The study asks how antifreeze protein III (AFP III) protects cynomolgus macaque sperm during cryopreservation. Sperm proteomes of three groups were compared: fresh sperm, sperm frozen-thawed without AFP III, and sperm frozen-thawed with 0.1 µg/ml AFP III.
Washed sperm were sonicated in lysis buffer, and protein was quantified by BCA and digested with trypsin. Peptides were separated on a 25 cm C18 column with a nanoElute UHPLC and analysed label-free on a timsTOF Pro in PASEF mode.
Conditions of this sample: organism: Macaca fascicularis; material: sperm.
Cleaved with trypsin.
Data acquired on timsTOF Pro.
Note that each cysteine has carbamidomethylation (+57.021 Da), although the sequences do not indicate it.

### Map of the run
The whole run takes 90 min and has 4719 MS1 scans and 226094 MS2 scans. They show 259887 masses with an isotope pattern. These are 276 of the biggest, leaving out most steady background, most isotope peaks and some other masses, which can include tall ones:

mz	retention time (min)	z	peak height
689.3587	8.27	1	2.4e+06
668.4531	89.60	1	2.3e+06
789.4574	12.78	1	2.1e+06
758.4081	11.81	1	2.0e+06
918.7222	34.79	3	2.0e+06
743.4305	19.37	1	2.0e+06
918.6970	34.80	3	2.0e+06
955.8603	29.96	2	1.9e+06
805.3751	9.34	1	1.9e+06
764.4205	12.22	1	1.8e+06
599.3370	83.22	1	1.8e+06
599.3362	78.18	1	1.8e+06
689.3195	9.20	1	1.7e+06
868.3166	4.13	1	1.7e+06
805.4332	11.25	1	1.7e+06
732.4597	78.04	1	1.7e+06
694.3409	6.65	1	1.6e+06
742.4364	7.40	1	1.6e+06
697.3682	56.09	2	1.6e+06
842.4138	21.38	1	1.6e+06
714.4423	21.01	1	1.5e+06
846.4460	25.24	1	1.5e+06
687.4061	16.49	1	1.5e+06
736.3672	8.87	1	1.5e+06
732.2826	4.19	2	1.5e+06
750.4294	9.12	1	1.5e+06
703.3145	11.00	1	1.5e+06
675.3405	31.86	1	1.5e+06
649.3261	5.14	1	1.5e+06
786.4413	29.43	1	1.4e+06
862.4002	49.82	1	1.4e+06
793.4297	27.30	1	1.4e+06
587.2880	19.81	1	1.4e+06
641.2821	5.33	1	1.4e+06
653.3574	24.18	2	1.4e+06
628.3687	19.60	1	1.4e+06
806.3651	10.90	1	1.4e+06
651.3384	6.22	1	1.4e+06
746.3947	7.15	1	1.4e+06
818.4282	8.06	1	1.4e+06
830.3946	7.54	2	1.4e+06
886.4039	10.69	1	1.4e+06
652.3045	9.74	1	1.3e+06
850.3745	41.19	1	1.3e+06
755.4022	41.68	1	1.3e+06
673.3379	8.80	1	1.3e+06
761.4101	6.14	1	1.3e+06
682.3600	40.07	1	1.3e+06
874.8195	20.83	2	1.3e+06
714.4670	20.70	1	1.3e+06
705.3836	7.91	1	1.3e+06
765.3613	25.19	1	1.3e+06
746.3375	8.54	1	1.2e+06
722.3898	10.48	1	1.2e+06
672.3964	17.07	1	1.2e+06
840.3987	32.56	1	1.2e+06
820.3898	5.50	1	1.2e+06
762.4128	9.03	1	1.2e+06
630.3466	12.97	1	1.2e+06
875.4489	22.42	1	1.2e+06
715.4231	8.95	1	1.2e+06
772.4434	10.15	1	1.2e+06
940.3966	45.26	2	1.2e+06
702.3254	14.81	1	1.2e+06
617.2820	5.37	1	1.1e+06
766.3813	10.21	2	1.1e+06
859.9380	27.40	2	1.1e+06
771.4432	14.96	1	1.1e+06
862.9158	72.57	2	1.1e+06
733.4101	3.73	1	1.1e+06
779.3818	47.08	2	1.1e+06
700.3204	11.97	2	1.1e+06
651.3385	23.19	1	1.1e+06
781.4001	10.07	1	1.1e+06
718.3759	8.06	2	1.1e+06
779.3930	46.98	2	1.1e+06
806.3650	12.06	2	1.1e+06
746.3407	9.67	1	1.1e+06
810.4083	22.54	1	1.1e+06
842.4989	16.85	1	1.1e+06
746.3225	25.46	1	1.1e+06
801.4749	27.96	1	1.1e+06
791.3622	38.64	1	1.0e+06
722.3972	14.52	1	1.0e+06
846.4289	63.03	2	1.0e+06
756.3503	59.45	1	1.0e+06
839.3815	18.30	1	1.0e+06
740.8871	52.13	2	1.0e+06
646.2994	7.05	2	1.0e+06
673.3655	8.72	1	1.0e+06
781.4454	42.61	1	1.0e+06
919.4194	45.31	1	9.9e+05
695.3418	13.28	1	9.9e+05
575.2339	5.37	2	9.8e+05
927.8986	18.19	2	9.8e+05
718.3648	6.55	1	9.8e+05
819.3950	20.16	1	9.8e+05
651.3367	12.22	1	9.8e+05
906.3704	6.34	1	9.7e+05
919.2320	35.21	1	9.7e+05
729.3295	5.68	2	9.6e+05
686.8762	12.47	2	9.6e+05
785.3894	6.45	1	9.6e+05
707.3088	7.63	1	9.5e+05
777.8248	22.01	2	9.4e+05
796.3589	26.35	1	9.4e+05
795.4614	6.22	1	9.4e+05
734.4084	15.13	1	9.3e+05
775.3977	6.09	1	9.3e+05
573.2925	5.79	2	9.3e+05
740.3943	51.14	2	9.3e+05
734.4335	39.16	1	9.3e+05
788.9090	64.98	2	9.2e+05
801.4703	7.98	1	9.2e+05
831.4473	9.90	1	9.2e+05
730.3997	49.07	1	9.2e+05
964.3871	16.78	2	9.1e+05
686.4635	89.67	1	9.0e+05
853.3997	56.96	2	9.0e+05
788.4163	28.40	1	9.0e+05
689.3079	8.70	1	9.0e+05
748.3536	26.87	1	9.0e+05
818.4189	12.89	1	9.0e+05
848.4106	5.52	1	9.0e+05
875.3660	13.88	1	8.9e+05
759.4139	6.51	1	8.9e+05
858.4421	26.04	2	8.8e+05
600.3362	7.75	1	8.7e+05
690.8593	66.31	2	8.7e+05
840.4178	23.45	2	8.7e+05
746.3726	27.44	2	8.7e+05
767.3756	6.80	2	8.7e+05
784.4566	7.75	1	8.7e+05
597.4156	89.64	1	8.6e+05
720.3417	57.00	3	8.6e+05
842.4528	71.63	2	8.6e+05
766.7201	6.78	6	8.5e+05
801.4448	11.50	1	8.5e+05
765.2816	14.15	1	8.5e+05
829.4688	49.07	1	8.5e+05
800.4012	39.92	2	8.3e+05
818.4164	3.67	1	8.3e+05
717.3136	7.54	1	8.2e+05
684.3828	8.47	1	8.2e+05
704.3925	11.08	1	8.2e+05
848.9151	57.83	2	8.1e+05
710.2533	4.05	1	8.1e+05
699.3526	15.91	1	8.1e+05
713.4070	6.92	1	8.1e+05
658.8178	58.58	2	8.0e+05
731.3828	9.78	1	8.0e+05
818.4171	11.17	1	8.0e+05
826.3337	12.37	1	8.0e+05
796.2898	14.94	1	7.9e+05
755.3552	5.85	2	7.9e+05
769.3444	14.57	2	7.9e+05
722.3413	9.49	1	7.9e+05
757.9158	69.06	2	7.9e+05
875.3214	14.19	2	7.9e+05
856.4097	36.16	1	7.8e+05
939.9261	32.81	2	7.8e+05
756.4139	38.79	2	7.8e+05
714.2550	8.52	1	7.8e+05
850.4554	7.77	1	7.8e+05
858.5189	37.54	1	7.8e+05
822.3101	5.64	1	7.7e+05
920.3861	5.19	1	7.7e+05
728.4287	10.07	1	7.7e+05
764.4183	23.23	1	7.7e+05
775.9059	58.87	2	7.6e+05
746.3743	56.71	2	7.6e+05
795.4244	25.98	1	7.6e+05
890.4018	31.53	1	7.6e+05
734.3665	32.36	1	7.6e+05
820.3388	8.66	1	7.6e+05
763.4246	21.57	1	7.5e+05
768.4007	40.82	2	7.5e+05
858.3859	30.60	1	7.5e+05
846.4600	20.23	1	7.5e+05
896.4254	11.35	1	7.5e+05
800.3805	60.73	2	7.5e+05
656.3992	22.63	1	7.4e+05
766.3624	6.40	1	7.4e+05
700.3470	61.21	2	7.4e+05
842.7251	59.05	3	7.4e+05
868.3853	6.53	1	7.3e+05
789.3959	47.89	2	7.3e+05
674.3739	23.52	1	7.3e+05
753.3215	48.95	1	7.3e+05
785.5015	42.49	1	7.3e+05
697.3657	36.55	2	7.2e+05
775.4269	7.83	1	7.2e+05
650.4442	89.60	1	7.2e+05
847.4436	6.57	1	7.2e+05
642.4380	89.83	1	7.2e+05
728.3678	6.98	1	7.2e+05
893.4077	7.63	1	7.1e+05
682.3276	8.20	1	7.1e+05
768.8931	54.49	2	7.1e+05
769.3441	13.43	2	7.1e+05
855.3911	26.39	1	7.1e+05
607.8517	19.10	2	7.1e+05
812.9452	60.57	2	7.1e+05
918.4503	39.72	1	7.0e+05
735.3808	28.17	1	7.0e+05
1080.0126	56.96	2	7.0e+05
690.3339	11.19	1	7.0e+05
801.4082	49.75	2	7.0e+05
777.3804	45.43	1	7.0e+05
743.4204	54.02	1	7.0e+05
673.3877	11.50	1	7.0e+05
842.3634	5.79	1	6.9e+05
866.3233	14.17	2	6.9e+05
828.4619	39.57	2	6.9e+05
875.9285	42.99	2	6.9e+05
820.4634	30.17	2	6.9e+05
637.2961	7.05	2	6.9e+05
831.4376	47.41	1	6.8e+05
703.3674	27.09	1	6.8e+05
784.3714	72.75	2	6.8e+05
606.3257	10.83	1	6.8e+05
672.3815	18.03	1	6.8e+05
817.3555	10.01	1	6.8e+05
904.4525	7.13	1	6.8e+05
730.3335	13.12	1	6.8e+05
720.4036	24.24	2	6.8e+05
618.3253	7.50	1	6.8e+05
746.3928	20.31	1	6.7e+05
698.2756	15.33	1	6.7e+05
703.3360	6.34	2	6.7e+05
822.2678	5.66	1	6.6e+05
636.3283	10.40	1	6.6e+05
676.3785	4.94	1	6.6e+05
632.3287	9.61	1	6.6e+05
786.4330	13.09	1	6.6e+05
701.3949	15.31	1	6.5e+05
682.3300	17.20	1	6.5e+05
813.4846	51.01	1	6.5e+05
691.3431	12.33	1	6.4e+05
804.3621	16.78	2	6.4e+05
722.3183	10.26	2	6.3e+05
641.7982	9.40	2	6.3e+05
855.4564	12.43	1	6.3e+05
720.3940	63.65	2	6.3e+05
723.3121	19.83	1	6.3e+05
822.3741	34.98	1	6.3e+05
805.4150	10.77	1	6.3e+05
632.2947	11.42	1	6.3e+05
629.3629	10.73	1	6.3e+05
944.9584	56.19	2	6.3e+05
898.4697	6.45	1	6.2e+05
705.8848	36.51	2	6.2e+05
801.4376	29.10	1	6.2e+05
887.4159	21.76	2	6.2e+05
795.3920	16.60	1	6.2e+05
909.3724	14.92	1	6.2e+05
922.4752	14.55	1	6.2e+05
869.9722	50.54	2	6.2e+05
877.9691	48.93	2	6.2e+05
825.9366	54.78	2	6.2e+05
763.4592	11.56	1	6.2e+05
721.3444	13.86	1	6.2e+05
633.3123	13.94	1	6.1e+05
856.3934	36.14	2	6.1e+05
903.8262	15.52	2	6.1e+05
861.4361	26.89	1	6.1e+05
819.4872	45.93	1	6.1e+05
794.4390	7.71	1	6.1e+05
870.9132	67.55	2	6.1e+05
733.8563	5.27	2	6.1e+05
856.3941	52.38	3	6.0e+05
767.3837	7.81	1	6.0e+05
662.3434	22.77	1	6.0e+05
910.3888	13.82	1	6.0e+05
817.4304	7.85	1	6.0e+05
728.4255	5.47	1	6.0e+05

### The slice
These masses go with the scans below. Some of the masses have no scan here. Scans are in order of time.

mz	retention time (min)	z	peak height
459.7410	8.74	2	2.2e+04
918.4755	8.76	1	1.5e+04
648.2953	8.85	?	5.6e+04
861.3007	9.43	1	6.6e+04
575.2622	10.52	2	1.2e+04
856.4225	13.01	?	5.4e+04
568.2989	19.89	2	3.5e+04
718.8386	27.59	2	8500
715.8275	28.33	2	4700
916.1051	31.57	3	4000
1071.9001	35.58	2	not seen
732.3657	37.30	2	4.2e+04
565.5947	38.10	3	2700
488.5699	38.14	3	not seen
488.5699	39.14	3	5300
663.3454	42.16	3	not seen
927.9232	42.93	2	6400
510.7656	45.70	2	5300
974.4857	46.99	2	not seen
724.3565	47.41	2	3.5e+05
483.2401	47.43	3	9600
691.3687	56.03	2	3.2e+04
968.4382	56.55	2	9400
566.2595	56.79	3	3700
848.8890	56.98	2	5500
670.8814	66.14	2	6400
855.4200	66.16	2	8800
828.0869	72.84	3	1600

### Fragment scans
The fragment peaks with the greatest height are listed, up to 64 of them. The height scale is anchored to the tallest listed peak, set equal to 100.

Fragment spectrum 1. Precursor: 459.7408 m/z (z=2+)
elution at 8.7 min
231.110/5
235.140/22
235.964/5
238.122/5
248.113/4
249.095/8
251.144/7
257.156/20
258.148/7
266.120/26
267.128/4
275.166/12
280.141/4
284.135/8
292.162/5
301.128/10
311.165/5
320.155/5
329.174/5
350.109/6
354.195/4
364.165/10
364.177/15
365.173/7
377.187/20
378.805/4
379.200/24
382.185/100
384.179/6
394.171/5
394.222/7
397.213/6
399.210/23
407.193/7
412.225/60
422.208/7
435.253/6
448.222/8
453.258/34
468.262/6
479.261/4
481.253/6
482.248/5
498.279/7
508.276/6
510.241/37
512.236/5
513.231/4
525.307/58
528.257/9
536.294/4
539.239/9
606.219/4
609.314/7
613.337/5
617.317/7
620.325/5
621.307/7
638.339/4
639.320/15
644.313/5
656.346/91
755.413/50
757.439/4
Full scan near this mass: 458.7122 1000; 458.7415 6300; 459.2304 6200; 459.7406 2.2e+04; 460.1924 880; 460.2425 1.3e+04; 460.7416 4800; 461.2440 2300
Matched peaks: y2 +QK (275.166), y3 +H (412.225), y4 +L (525.307), y5 +M (656.346), y6 +V (755.413), b3 +YVM (394.171), b5 +LH (644.313), y2-H2O (257.156), y4-NH3 (508.276), y5-NH3 (639.320), a2 (235.140), internal LHQ (379.200), internal MLH (382.185), internal VMLH (481.253), internal MLHQ (510.241)
Top candidate: YVMLHQK - confident, 99%

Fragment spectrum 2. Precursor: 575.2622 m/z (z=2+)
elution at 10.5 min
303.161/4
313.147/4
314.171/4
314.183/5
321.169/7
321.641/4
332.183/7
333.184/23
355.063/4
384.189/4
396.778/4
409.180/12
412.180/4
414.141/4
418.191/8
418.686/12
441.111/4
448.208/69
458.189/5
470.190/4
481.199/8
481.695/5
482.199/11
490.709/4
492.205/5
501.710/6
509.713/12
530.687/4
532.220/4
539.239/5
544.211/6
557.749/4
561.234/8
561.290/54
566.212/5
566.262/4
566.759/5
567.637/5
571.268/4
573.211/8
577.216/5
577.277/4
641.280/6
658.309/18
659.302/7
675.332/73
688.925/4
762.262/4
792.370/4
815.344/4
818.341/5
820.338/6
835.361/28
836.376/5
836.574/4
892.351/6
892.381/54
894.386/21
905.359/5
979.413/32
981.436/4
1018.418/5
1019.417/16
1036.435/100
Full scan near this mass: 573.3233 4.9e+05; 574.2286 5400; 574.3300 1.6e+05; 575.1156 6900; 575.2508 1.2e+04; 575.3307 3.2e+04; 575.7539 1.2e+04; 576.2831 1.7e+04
Matched peaks: y3 +SAR (333.184), y4 +D (448.208), y5 +L (561.290), y6 +N (675.332), y7 +C (835.361), y8 +G (892.381), y9 +S (979.413), y10 +G (1036.435), y6-NH3 (658.309), y7-NH3 (818.341), y7-H2O^2 (409.180), y9-H2O^2 (481.199), y9-NH3^2 (481.695), y10-H2O (1018.418), y10-NH3 (1019.417), y10-H2O^2 (509.713), p-H2O^2 (566.262), p-H2O^2 13C (566.759)
Top candidate: IGSGCNLDSAR - confident, 99%

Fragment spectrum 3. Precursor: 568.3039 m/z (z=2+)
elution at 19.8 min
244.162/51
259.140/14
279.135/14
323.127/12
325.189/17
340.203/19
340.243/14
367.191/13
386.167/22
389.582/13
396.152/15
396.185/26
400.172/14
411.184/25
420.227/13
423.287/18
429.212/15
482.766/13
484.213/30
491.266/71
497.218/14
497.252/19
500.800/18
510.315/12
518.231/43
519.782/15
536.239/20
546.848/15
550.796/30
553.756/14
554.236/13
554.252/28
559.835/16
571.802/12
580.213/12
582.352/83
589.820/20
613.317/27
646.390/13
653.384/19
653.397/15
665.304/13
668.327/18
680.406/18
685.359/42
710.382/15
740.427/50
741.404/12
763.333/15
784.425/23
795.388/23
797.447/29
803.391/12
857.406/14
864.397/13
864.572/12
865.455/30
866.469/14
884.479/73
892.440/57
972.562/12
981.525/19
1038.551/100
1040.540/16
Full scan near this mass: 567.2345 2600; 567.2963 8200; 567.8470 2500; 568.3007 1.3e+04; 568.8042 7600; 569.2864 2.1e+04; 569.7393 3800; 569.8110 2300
Matched peaks: y2 +PK (244.162), y5 +PQL (582.352), y6 +A (653.397), y7 +S (740.427), y8 +G (797.447), y9 +S (884.479), y10 +P (981.525), y10^2 (491.266), y11 +G (1038.551), y11^2 (519.782), b5 (396.185), b7 +SA (554.252), b10 +PQL (892.440), y9-H2O (866.469), y10-NH3^2 (482.766), b7-H2O (536.239)
Top candidate: PGPSGSAPQLPK - confident, 99%

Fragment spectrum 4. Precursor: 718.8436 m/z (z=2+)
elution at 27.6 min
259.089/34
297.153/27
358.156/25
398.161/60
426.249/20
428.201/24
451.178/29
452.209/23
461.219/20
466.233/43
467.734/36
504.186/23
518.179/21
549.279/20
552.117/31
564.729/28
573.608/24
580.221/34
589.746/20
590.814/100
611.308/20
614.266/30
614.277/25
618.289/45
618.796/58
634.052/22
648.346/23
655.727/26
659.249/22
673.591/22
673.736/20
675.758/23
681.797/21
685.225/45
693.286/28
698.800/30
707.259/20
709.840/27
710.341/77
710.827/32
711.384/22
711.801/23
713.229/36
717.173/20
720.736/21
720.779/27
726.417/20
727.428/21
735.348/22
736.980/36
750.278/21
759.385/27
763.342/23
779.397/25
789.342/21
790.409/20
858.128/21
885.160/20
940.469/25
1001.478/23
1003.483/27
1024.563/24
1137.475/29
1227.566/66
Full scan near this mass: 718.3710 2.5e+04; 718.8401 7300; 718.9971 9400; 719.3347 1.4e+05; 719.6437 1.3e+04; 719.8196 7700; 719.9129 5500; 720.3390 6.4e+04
Matched peaks: none made
Top candidate: no reliable match

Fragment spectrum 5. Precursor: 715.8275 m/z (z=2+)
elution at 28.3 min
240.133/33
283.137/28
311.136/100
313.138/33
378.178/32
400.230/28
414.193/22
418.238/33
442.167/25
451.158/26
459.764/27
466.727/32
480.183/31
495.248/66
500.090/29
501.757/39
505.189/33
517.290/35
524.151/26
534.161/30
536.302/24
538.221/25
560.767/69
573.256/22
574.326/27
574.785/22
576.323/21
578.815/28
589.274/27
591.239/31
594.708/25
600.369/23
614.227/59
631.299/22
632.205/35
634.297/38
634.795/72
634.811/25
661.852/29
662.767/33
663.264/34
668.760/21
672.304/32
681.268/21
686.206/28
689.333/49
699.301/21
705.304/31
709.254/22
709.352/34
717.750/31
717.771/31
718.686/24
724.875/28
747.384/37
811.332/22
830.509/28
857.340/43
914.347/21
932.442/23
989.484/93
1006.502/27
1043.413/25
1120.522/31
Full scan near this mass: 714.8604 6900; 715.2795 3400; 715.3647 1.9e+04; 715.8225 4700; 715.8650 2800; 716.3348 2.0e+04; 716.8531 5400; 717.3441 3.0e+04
Matched peaks: y4 (517.290), y5 +G (574.326), y6 +D (689.333), y8^2 +DK (466.727), y9 +G (989.484), y9^2 (495.248), y10 +M (1120.522), y10^2 (560.767), y11^2 +F (634.297), b2 +YF (311.136), b5 +MGD (614.227), b7 +KD (857.340), b8 +G (914.347), y6-NH3 (672.304), a2 (283.137), internal DGQL (414.193), internal FMGD (451.158)
Top candidate: YFMGDKDGQLEK - confident, 99%

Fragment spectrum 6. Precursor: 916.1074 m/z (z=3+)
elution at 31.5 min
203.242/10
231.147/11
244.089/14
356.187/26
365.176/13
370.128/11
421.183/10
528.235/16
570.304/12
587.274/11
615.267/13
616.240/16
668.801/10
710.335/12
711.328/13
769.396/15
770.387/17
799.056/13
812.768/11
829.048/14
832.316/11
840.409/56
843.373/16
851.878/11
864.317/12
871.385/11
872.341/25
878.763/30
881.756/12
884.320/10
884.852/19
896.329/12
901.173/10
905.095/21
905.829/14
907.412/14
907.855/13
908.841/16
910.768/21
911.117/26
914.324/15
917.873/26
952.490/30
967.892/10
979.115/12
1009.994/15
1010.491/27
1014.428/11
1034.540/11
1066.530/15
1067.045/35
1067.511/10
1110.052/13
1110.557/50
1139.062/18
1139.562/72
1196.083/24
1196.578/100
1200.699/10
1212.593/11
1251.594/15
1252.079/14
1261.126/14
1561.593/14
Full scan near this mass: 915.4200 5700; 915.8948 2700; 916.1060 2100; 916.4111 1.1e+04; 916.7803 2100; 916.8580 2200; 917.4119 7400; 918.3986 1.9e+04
Matched peaks: y8 (769.396), y10 +HK (1034.540), y19^2 (952.490), y20^2 +D (1009.994), y21^2 +L (1066.530), y22^2 +S (1110.052), y24^2 +DG (1196.083), y25^3 +Q (840.409), b3 +NIQ (356.187), b5 +DG (528.235), b6 +S (615.267), b8 +LD (843.373), b12 (1212.593), y25-NH3^2 (1251.594), b7-H2O (710.335), b7-NH3 (711.328), a6 (587.274), y20^2 13C (1010.491)
Top candidate: NIQDGSLDLNAAESGVQHKPSAPQGGR - fairly confident, 90%

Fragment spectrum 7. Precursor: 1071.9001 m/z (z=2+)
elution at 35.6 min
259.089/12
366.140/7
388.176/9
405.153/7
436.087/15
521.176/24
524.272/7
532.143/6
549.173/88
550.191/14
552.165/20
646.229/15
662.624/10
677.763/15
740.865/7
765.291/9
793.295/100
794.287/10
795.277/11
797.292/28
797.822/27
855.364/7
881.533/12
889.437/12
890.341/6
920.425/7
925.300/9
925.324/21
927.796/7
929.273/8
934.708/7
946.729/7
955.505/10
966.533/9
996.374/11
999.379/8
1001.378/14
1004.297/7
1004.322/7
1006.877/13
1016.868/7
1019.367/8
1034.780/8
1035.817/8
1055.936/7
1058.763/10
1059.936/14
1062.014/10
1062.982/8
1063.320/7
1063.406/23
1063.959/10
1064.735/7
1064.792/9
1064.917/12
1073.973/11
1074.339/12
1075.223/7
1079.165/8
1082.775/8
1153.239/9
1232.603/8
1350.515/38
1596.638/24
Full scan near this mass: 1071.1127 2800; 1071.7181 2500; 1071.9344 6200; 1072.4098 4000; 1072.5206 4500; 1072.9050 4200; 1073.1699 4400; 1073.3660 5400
Matched peaks: y6 (765.291), y7 +C (925.324), y8 +A (996.374), y11 +PEQ (1350.515), y13^2 +PF (797.822), b3 +CCD (436.087), b4 +L (549.173), b5 +P (646.229), b6 +F (793.295), b7 +P (890.341), b8 +E (1019.367), y3-NH3 (388.176), b8-H2O (1001.378), a4 (521.176), p-NH3^2 (1063.406), internal EE (259.089)
Top candidate: CCDLPFPEQACCAEEEK - fairly confident, 90%

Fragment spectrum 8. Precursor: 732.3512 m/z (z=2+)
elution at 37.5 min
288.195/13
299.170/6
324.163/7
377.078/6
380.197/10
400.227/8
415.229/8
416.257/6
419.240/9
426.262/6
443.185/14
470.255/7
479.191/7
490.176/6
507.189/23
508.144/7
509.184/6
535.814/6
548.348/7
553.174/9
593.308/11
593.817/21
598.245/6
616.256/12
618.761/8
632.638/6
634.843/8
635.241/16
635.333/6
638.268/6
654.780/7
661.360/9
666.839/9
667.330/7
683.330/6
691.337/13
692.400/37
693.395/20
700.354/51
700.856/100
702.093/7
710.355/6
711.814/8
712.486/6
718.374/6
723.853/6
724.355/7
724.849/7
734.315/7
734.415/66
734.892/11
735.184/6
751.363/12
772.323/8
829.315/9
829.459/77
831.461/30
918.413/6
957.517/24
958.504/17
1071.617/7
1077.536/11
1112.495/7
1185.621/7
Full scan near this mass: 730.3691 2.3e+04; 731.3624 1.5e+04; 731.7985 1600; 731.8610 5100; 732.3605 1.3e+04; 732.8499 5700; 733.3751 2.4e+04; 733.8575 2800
Matched peaks: y2 +LR (288.195), y4 +LF (548.348), y6 +GS (692.400), y7 +H (829.459), y7^2 (415.229), y8 +Q (957.517), y9^2 +L (535.814), y10 +D (1185.621), y10^2 (593.308), y11^2 +M(+15.99) (666.839), b4 (507.189), b5 +Q (635.241), b7 +HG (829.315), y8-H2O^2 (470.255), a4 (479.191), p-CH4SO^2 (700.354), p-NH3^2 (723.853), p-NH3^2 13C (724.355)
Top candidate: MM(+15.99)DLQHGSLFLR - leaning, 65%; else M(+15.99)MDLQHGSLFLR - doubtful, 35%

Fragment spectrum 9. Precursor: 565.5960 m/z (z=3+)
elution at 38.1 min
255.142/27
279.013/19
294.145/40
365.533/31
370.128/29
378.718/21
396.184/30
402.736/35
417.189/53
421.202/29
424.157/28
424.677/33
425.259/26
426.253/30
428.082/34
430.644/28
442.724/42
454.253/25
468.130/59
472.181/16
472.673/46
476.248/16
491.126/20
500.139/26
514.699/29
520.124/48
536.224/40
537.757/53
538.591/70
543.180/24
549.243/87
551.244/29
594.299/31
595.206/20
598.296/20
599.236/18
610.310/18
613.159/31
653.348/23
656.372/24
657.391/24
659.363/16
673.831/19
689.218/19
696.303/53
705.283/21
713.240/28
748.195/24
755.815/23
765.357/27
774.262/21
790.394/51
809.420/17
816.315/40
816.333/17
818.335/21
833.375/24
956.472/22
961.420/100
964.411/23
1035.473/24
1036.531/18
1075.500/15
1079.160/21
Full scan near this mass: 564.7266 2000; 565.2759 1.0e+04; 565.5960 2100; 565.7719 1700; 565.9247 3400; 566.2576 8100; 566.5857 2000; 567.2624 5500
Matched peaks: y4 (549.243), y5 +F (696.303), y6 +H (833.375), y6^2 (417.189), y8 +GA (961.420), y9^2 +L (537.757), y10^2 +L (594.299), y6-NH3 (816.333)
Top candidate: YADTGLLGAHFVCDR - fairly confident, 85%; else none of these - doubtful, 15%

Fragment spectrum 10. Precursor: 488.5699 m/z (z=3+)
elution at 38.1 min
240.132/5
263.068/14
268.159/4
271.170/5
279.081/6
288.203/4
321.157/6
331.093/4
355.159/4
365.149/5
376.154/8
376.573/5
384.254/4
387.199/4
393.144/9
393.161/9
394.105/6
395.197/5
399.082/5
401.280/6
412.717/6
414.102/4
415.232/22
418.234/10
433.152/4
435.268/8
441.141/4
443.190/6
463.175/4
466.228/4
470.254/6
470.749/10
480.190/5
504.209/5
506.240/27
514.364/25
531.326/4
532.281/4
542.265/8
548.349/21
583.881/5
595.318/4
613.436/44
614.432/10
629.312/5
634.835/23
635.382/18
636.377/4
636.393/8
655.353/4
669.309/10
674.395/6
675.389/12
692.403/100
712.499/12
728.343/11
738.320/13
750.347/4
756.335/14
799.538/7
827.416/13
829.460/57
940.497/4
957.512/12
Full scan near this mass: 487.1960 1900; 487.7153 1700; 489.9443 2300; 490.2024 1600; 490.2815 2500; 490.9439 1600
Matched peaks: y2 +LR (288.203), y3 +F (435.268), y4 +L (548.349), y5 +S (635.382), y6 +G (692.403), y7 +H (829.460), y7^2 (415.232), y8 +Q (957.512), b2 +M(+15.99)M (279.081), b3 +D (394.105), y2-NH3 (271.170), y3-NH3 (418.234), y4-NH3 (531.326), y6-H2O (674.395), y8-NH3 (940.497), y8-H2O^2 (470.254), y8-NH3^2 (470.749), b4-CH4SO (443.190)
Top candidate: M(+15.99)MDLQHGSLFLR - tentative, 60%; else MM(+15.99)DLQHGSLFLR - tentative, 40%

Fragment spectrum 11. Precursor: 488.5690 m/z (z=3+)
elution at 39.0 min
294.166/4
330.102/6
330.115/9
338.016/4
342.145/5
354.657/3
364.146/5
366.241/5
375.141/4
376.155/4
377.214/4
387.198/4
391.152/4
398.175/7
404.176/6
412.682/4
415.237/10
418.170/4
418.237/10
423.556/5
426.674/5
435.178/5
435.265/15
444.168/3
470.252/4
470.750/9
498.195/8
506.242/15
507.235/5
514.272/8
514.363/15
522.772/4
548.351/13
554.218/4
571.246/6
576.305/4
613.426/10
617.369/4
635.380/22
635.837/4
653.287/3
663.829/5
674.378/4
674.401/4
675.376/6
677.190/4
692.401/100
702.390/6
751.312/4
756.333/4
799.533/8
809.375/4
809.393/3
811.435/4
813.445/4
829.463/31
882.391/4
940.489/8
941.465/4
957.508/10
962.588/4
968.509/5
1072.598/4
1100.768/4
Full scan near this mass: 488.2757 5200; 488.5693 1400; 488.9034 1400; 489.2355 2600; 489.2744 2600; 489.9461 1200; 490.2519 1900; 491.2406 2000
Matched peaks: y3 +FLR (435.265), y4 +L (548.351), y5 +S (635.380), y6 +G (692.401), y7 +H (829.463), y7^2 (415.237), y8 +Q (957.508), y3-NH3 (418.237), y5-H2O (617.369), y6-H2O (674.401), y6-NH3 (675.376), y7-H2O (811.435), y8-NH3 (940.489), y8-H2O^2 (470.252), y8-NH3^2 (470.750), b5-CH4SO (571.246)
Top candidate: M(+15.99)MDLQHGSLFLR - tentative, 55%; else MM(+15.99)DLQHGSLFLR - tentative, 45%

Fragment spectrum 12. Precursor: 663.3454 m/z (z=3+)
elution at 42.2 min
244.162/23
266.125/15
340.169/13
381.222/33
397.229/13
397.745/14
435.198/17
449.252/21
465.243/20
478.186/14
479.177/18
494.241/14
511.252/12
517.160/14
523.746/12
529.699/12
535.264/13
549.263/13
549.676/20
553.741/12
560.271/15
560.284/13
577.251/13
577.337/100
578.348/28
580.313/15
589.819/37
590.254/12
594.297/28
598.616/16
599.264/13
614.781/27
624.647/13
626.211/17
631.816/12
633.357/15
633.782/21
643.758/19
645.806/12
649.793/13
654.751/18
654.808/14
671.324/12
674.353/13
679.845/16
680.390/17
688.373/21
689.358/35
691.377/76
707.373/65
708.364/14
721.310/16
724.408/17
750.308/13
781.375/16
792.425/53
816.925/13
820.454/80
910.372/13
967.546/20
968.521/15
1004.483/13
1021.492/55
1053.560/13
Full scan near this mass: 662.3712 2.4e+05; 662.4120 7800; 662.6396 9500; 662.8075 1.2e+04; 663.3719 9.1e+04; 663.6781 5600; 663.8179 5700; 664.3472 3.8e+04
Matched peaks: y2 +PK (244.162), y3 +H (381.222), y5 +PV (577.337), y6 +N (691.377), y7 +T (792.425), y10 +GGD (1021.492), y10^2 (511.252), y15^2 (816.925), b5 (594.297), b6 +L (707.373), b7 +L (820.454), y6-NH3 (674.353), y10-NH3 (1004.483), y13-NH3^2 (689.358)
Top candidate: INQHTLLFGGDTNPVHPK - confident, 99%

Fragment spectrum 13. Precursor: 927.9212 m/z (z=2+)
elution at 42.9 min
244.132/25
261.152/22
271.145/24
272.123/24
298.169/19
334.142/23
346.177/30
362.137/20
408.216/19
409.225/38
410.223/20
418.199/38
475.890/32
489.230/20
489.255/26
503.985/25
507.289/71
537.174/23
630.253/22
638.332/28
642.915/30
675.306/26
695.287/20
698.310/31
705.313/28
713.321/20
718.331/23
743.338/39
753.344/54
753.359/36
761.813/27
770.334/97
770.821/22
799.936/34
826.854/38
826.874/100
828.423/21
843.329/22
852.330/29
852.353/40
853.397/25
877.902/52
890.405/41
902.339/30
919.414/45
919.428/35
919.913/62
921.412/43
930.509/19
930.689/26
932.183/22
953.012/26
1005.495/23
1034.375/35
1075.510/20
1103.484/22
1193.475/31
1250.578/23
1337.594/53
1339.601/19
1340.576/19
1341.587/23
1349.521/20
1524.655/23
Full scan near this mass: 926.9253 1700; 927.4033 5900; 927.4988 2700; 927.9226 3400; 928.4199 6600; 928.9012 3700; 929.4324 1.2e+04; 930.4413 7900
Matched peaks: y2 +NK (261.152), y3 +F (408.216), y4 +V (507.289), y5 +M (638.332), y6 +D (753.359), y7 +H (890.405), y10 +SCL (1250.578), y11 +S (1337.594), y13^2 +MA (770.334), y14^2 +L (826.874), b8 (852.353), y2-NH3 (244.132), y13-NH3^2 (761.813), b3-H2O (298.169), p-NH3^2 (919.414), internal TLM (346.177), p-NH3^2 13C (919.913)
Top candidate: TTLMASSCLHDMVFNK - confident, 99%

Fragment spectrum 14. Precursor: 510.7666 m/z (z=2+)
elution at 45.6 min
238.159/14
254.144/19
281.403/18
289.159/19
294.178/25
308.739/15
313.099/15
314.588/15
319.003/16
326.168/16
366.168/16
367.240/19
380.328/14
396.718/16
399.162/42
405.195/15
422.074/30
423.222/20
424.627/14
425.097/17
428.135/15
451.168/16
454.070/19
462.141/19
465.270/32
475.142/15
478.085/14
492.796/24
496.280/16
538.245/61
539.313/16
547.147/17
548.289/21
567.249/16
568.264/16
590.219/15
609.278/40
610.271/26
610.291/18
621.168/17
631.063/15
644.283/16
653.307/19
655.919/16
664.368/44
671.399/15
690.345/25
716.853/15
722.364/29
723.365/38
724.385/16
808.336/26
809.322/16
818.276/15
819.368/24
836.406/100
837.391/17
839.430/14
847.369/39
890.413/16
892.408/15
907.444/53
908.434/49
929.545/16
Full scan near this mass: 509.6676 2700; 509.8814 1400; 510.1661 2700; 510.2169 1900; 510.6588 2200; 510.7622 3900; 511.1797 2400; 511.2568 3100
Matched peaks: y2 +FK (294.178), y3 +E (423.222), y4 +D (538.245), y5 +A (609.278), y6 +L (722.364), y7 +N (836.406), y8 +A (907.444), y8-NH3 (890.413)
Top candidate: IANLADEFK - confident, 99%

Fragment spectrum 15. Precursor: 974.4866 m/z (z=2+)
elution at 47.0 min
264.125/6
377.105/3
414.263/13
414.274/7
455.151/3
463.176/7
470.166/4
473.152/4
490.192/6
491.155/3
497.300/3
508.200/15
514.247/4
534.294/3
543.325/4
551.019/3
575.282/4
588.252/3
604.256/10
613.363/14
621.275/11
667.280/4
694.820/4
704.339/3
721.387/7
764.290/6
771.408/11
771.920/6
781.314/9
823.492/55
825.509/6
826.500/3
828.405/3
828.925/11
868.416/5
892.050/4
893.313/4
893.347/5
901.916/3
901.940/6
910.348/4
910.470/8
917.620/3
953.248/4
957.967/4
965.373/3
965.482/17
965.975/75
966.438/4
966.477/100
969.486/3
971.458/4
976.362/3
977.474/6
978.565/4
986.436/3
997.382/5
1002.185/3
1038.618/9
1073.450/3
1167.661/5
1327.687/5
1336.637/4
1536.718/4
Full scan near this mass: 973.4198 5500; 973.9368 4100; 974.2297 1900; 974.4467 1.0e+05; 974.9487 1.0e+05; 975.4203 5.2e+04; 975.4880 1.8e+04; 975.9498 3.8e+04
Matched peaks: y4 (414.274), y6 +AQ (613.363), y8 +PL (823.492), y10 +SK (1038.618), y11 +E (1167.661), y12 +C (1327.687), y14^2 +TL (771.408), y15^2 +D (828.925), y16^2 +Y (910.470), b4 (508.200), b5 +L (621.275), b6 +C (781.314), b7 +E (910.348), b8 +S (997.382), y16-NH3^2 (901.940), b4-H2O (490.192), b5-NH3 (604.256), b6-NH3 (764.290), b7-NH3 (893.313), b12-H2O^2 (694.820), p-H2O^2 (965.482), p-NH3^2 (965.975), internal CES (377.105), p-NH3^2 13C (966.477)
Top candidate: QYDTLCESKPLAQGPLK - confident, 99%

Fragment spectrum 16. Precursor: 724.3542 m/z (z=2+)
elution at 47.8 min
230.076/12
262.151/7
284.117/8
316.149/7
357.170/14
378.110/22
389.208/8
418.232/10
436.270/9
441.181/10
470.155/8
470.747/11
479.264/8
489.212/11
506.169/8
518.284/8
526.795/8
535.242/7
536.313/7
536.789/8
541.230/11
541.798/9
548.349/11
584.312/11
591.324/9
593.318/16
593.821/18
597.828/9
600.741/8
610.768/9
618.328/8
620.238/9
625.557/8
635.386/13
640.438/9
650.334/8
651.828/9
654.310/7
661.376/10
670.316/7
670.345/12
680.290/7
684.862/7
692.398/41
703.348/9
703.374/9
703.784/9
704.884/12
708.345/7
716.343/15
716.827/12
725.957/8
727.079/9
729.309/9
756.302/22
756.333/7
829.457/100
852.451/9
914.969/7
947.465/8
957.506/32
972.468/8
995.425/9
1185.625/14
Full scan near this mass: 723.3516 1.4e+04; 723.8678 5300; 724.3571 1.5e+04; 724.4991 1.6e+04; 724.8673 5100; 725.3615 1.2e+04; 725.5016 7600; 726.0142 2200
Matched peaks: y4 (548.349), y5 +S (635.386), y6 +G (692.398), y7 +H (829.457), y8 +Q (957.506), y8^2 (479.264), y10 +DL (1185.625), y10^2 (593.318), b3 +MMD (378.110), b6 +LQH (756.302), y3-NH3 (418.232), y8-NH3^2 (470.747), y9-H2O^2 (526.795), y10-H2O^2 (584.312), y11-NH3^2 (650.334), b9-H2O (995.425), internal DLQ (357.170), y10^2 13C (593.821)
Top candidate: MMDLQHGSLFLR - confident, 99%

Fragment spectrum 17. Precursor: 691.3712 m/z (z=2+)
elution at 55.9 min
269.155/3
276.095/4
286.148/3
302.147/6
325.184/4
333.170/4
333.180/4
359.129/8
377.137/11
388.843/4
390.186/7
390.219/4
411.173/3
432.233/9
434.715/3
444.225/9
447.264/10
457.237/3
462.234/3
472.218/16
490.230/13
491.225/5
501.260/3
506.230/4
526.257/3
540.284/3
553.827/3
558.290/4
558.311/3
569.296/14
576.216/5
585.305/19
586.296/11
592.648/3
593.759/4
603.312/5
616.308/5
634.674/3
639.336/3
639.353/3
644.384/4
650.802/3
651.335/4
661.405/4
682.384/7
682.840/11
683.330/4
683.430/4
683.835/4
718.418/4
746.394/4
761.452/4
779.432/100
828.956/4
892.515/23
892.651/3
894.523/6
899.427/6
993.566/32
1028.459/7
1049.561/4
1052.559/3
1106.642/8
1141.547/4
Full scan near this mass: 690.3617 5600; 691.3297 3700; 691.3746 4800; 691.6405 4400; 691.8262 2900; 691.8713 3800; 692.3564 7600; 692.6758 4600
Matched peaks: y3 +GEK (333.180), y4 +V (432.233), y5 +H (569.296), y6 +L (682.384), y7 +P (779.432), y7^2 (390.219), y8 +L (892.515), y9 +T (993.566), y10 +L (1106.642), y10^2 (553.827), b3 +SGM (276.095), b5 +LT (490.230), b6 +L (603.312), b10 (1049.561), y12-NH3^2 (639.353), b5-H2O (472.218), b6-H2O (585.305), a5 (462.234), internal PLHV (447.264)
Top candidate: SGMLTLPLHVGEK - confident, 99%

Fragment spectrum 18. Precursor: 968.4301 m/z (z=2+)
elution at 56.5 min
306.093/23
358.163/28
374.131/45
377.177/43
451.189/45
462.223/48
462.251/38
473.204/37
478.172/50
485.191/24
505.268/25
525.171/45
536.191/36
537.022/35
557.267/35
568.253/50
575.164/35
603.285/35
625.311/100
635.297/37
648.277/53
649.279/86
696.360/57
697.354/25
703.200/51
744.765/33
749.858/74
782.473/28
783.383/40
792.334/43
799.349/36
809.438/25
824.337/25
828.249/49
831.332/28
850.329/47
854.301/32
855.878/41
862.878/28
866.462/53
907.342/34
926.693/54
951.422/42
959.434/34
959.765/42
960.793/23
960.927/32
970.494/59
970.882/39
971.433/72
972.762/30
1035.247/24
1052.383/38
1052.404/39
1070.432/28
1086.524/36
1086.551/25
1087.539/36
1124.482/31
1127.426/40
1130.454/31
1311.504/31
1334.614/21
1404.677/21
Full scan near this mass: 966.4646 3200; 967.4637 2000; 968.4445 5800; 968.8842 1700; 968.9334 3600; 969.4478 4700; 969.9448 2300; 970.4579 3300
Matched peaks: y4 (462.251), y5 +Y (625.311), y6 +A (696.360), y7 +L (809.438), y8 +G (866.462), y10 +GY (1086.551), b6 (648.277), b8 +SD (850.329), b10 +GY (1070.432), b11 +G (1127.426), b10-H2O (1052.404), p-H2O^2 (959.434), internal PGCY (478.172)
Top candidate: GPGCYLSDGYGLAYDLSK - fairly confident, 90%

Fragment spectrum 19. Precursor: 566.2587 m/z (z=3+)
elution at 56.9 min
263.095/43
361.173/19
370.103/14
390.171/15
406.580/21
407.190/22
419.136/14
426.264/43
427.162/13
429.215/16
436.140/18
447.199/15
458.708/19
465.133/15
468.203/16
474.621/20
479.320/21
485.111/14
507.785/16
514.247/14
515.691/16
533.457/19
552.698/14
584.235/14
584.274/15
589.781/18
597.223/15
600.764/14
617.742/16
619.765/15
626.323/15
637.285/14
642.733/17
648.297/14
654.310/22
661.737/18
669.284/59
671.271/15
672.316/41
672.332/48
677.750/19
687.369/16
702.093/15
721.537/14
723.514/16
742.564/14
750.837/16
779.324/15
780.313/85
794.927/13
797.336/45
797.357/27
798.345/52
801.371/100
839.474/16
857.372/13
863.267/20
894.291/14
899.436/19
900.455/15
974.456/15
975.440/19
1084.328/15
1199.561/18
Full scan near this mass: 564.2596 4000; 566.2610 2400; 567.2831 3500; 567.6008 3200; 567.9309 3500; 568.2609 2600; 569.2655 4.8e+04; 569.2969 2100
Matched peaks: y3 +MEK (407.190), y5 +DF (669.284), y6 +Q (797.357), b4 (426.264), b6 +MD (672.332), b7 +E (801.371), b8 +V (900.455), y3-NH3 (390.171), y6-H2O (779.324), y6-NH3 (780.313), b6-H2O (654.310), b11-NH3^2 (637.285), internal PSIM (429.215)
Top candidate: KPSIMDEVQDFMEK - fairly confident, 90%

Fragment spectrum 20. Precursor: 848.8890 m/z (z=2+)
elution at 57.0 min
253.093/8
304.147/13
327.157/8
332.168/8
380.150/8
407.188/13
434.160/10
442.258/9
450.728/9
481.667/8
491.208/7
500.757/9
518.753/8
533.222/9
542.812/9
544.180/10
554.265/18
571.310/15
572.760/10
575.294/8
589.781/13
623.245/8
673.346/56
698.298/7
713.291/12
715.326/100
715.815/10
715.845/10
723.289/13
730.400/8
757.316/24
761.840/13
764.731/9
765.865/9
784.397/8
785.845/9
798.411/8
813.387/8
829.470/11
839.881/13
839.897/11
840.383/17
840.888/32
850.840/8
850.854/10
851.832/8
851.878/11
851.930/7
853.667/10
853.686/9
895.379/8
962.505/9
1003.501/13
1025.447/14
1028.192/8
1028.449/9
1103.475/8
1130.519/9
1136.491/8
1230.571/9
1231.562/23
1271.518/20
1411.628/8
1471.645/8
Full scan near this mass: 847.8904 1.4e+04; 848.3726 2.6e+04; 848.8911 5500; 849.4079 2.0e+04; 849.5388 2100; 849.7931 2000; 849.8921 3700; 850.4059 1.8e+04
Matched peaks: y3 +MEK (407.188), y4 +F (554.265), y8 (1025.447), y10 +MD (1271.518), y12 +SI (1471.645), b8^2 (450.728), p-H2O^2 (839.897), p-NH3^2 (840.383), p-NH3^2 13C (840.888)
Top candidate: KPSIMDEVQDFMEK - fairly confident, 90%

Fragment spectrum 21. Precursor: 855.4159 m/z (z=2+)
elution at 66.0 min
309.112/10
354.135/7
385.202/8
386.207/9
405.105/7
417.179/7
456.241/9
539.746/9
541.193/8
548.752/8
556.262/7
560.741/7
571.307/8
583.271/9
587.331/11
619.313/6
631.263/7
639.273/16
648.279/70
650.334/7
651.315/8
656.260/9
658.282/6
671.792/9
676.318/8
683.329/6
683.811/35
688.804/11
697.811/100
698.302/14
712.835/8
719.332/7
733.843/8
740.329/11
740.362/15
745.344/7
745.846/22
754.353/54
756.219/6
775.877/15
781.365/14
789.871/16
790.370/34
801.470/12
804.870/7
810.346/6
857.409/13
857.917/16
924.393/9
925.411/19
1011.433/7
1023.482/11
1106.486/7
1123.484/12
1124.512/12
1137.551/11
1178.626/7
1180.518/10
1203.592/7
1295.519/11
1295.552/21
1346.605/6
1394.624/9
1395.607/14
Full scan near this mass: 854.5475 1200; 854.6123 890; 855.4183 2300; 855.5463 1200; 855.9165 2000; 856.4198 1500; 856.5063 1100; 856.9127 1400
Matched peaks: y6 (587.331), b8 (810.346), b12 (1180.518), b13 +D (1295.552), b13^2 (648.279), b14 +V (1394.624), b14^2 (697.811), b15^2 +L (754.353), b16^2 +A (789.871), b4-H2O (354.135), b7-NH3 (656.260), b11-NH3 (1106.486), b13-H2O^2 (639.273), b14-H2O^2 (688.804), b15-H2O^2 (745.344), b15-NH3^2 (745.846), b16-NH3^2 (781.365), internal IGDV (385.202)
Top candidate: EGANPGFHEAIGDVLAL - leaning, 80%; else none of these - doubtful, 20%

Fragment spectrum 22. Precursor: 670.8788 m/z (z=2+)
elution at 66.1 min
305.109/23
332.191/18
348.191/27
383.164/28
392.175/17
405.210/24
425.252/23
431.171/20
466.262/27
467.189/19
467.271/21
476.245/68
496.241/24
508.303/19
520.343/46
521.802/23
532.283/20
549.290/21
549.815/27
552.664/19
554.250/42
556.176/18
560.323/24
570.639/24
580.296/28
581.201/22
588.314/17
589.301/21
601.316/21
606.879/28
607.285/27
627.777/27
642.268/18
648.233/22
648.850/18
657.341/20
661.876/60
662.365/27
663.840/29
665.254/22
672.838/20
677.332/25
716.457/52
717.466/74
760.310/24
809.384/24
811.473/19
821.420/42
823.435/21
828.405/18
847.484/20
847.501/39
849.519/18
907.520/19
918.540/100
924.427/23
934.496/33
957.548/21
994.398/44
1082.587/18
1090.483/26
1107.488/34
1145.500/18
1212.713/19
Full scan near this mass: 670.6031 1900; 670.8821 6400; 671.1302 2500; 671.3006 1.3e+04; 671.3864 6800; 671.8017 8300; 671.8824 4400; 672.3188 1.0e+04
Matched peaks: y4 (520.343), y6 +PV (716.457), y7 +M (847.501), y8 +A (918.540), y9^2 +P (508.303), y10^2 +T(-18.01) (549.815), b8 (821.420), b9 +I (934.496), b4-H2O (405.210), b5-H2O (476.245), b6-H2O (607.285), p-H2O^2 (661.876), p-NH3^2 (662.365)
Top candidate: ELT(-18.01)PAMPVIFIK - fairly confident, 85%; else none of these - doubtful, 15%

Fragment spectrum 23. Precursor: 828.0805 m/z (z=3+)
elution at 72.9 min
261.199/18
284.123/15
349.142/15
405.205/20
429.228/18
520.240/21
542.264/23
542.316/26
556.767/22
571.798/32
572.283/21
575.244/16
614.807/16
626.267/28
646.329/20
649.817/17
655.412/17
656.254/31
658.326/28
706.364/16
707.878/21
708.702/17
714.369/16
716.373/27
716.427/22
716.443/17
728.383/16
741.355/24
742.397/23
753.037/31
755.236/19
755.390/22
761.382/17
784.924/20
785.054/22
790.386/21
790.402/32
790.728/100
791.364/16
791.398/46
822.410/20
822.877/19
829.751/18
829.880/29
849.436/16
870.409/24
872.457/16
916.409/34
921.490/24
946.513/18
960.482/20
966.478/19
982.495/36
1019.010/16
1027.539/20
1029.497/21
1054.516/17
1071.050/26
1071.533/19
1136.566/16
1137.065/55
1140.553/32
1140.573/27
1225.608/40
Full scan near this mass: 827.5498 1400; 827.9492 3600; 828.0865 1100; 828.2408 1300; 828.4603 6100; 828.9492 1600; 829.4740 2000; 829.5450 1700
Matched peaks: y4 (405.205), y5 +H (542.264), y7 +QA (741.355), y9 +LQ (982.495), y11 +SA (1140.573), y17^2 (921.490), y19^2 +PD (1027.539), y20^2 +S (1071.050), y20^3 (714.369), y21^2 +M (1136.566), b8 (916.409), b9 +L (1029.497), y19-NH3^2 (1019.010), b11-H2O (1225.608), p-NH3^3 (822.410)
Top candidate: IPMSPDQFLLTVSALQQAHNSGK - fairly confident, 90%

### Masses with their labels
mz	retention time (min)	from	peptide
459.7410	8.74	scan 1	YVMLHQK
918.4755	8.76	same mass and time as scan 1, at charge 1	YVMLHQK
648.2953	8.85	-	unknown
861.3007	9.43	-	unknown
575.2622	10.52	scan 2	IGSGCNLDSAR
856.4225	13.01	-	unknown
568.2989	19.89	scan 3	PGPSGSAPQLPK
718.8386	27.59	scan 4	unknown
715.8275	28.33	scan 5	YFMGDKDGQLEK
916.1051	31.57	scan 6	NIQDGSLDLNAAESGVQHKPSAPQGGR
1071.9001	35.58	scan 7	CCDLPFPEQACCAEEEK
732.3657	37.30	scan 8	MM(+15.99)DLQHGSLFLR (site uncertain)
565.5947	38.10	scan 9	YADTGLLGAHFVCDR
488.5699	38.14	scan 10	M(+15.99)MDLQHGSLFLR (site uncertain)
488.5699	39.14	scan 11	M(+15.99)MDLQHGSLFLR (site uncertain)
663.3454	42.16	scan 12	INQHTLLFGGDTNPVHPK
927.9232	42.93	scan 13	TTLMASSCLHDMVFNK
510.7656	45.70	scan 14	IANLADEFK
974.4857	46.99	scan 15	QYDTLCESKPLAQGPLK
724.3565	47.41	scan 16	MMDLQHGSLFLR
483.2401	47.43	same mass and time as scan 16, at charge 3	MMDLQHGSLFLR
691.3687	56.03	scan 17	SGMLTLPLHVGEK
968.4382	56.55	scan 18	GPGCYLSDGYGLAYDLSK
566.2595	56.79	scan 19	KPSIMDEVQDFMEK
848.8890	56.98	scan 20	KPSIMDEVQDFMEK
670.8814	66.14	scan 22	ELT(-18.01)PAMPVIFIK
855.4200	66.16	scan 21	EGANPGFHEAIGDVLAL (uncertain)
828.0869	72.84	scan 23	IPMSPDQFLLTVSALQQAHNSGK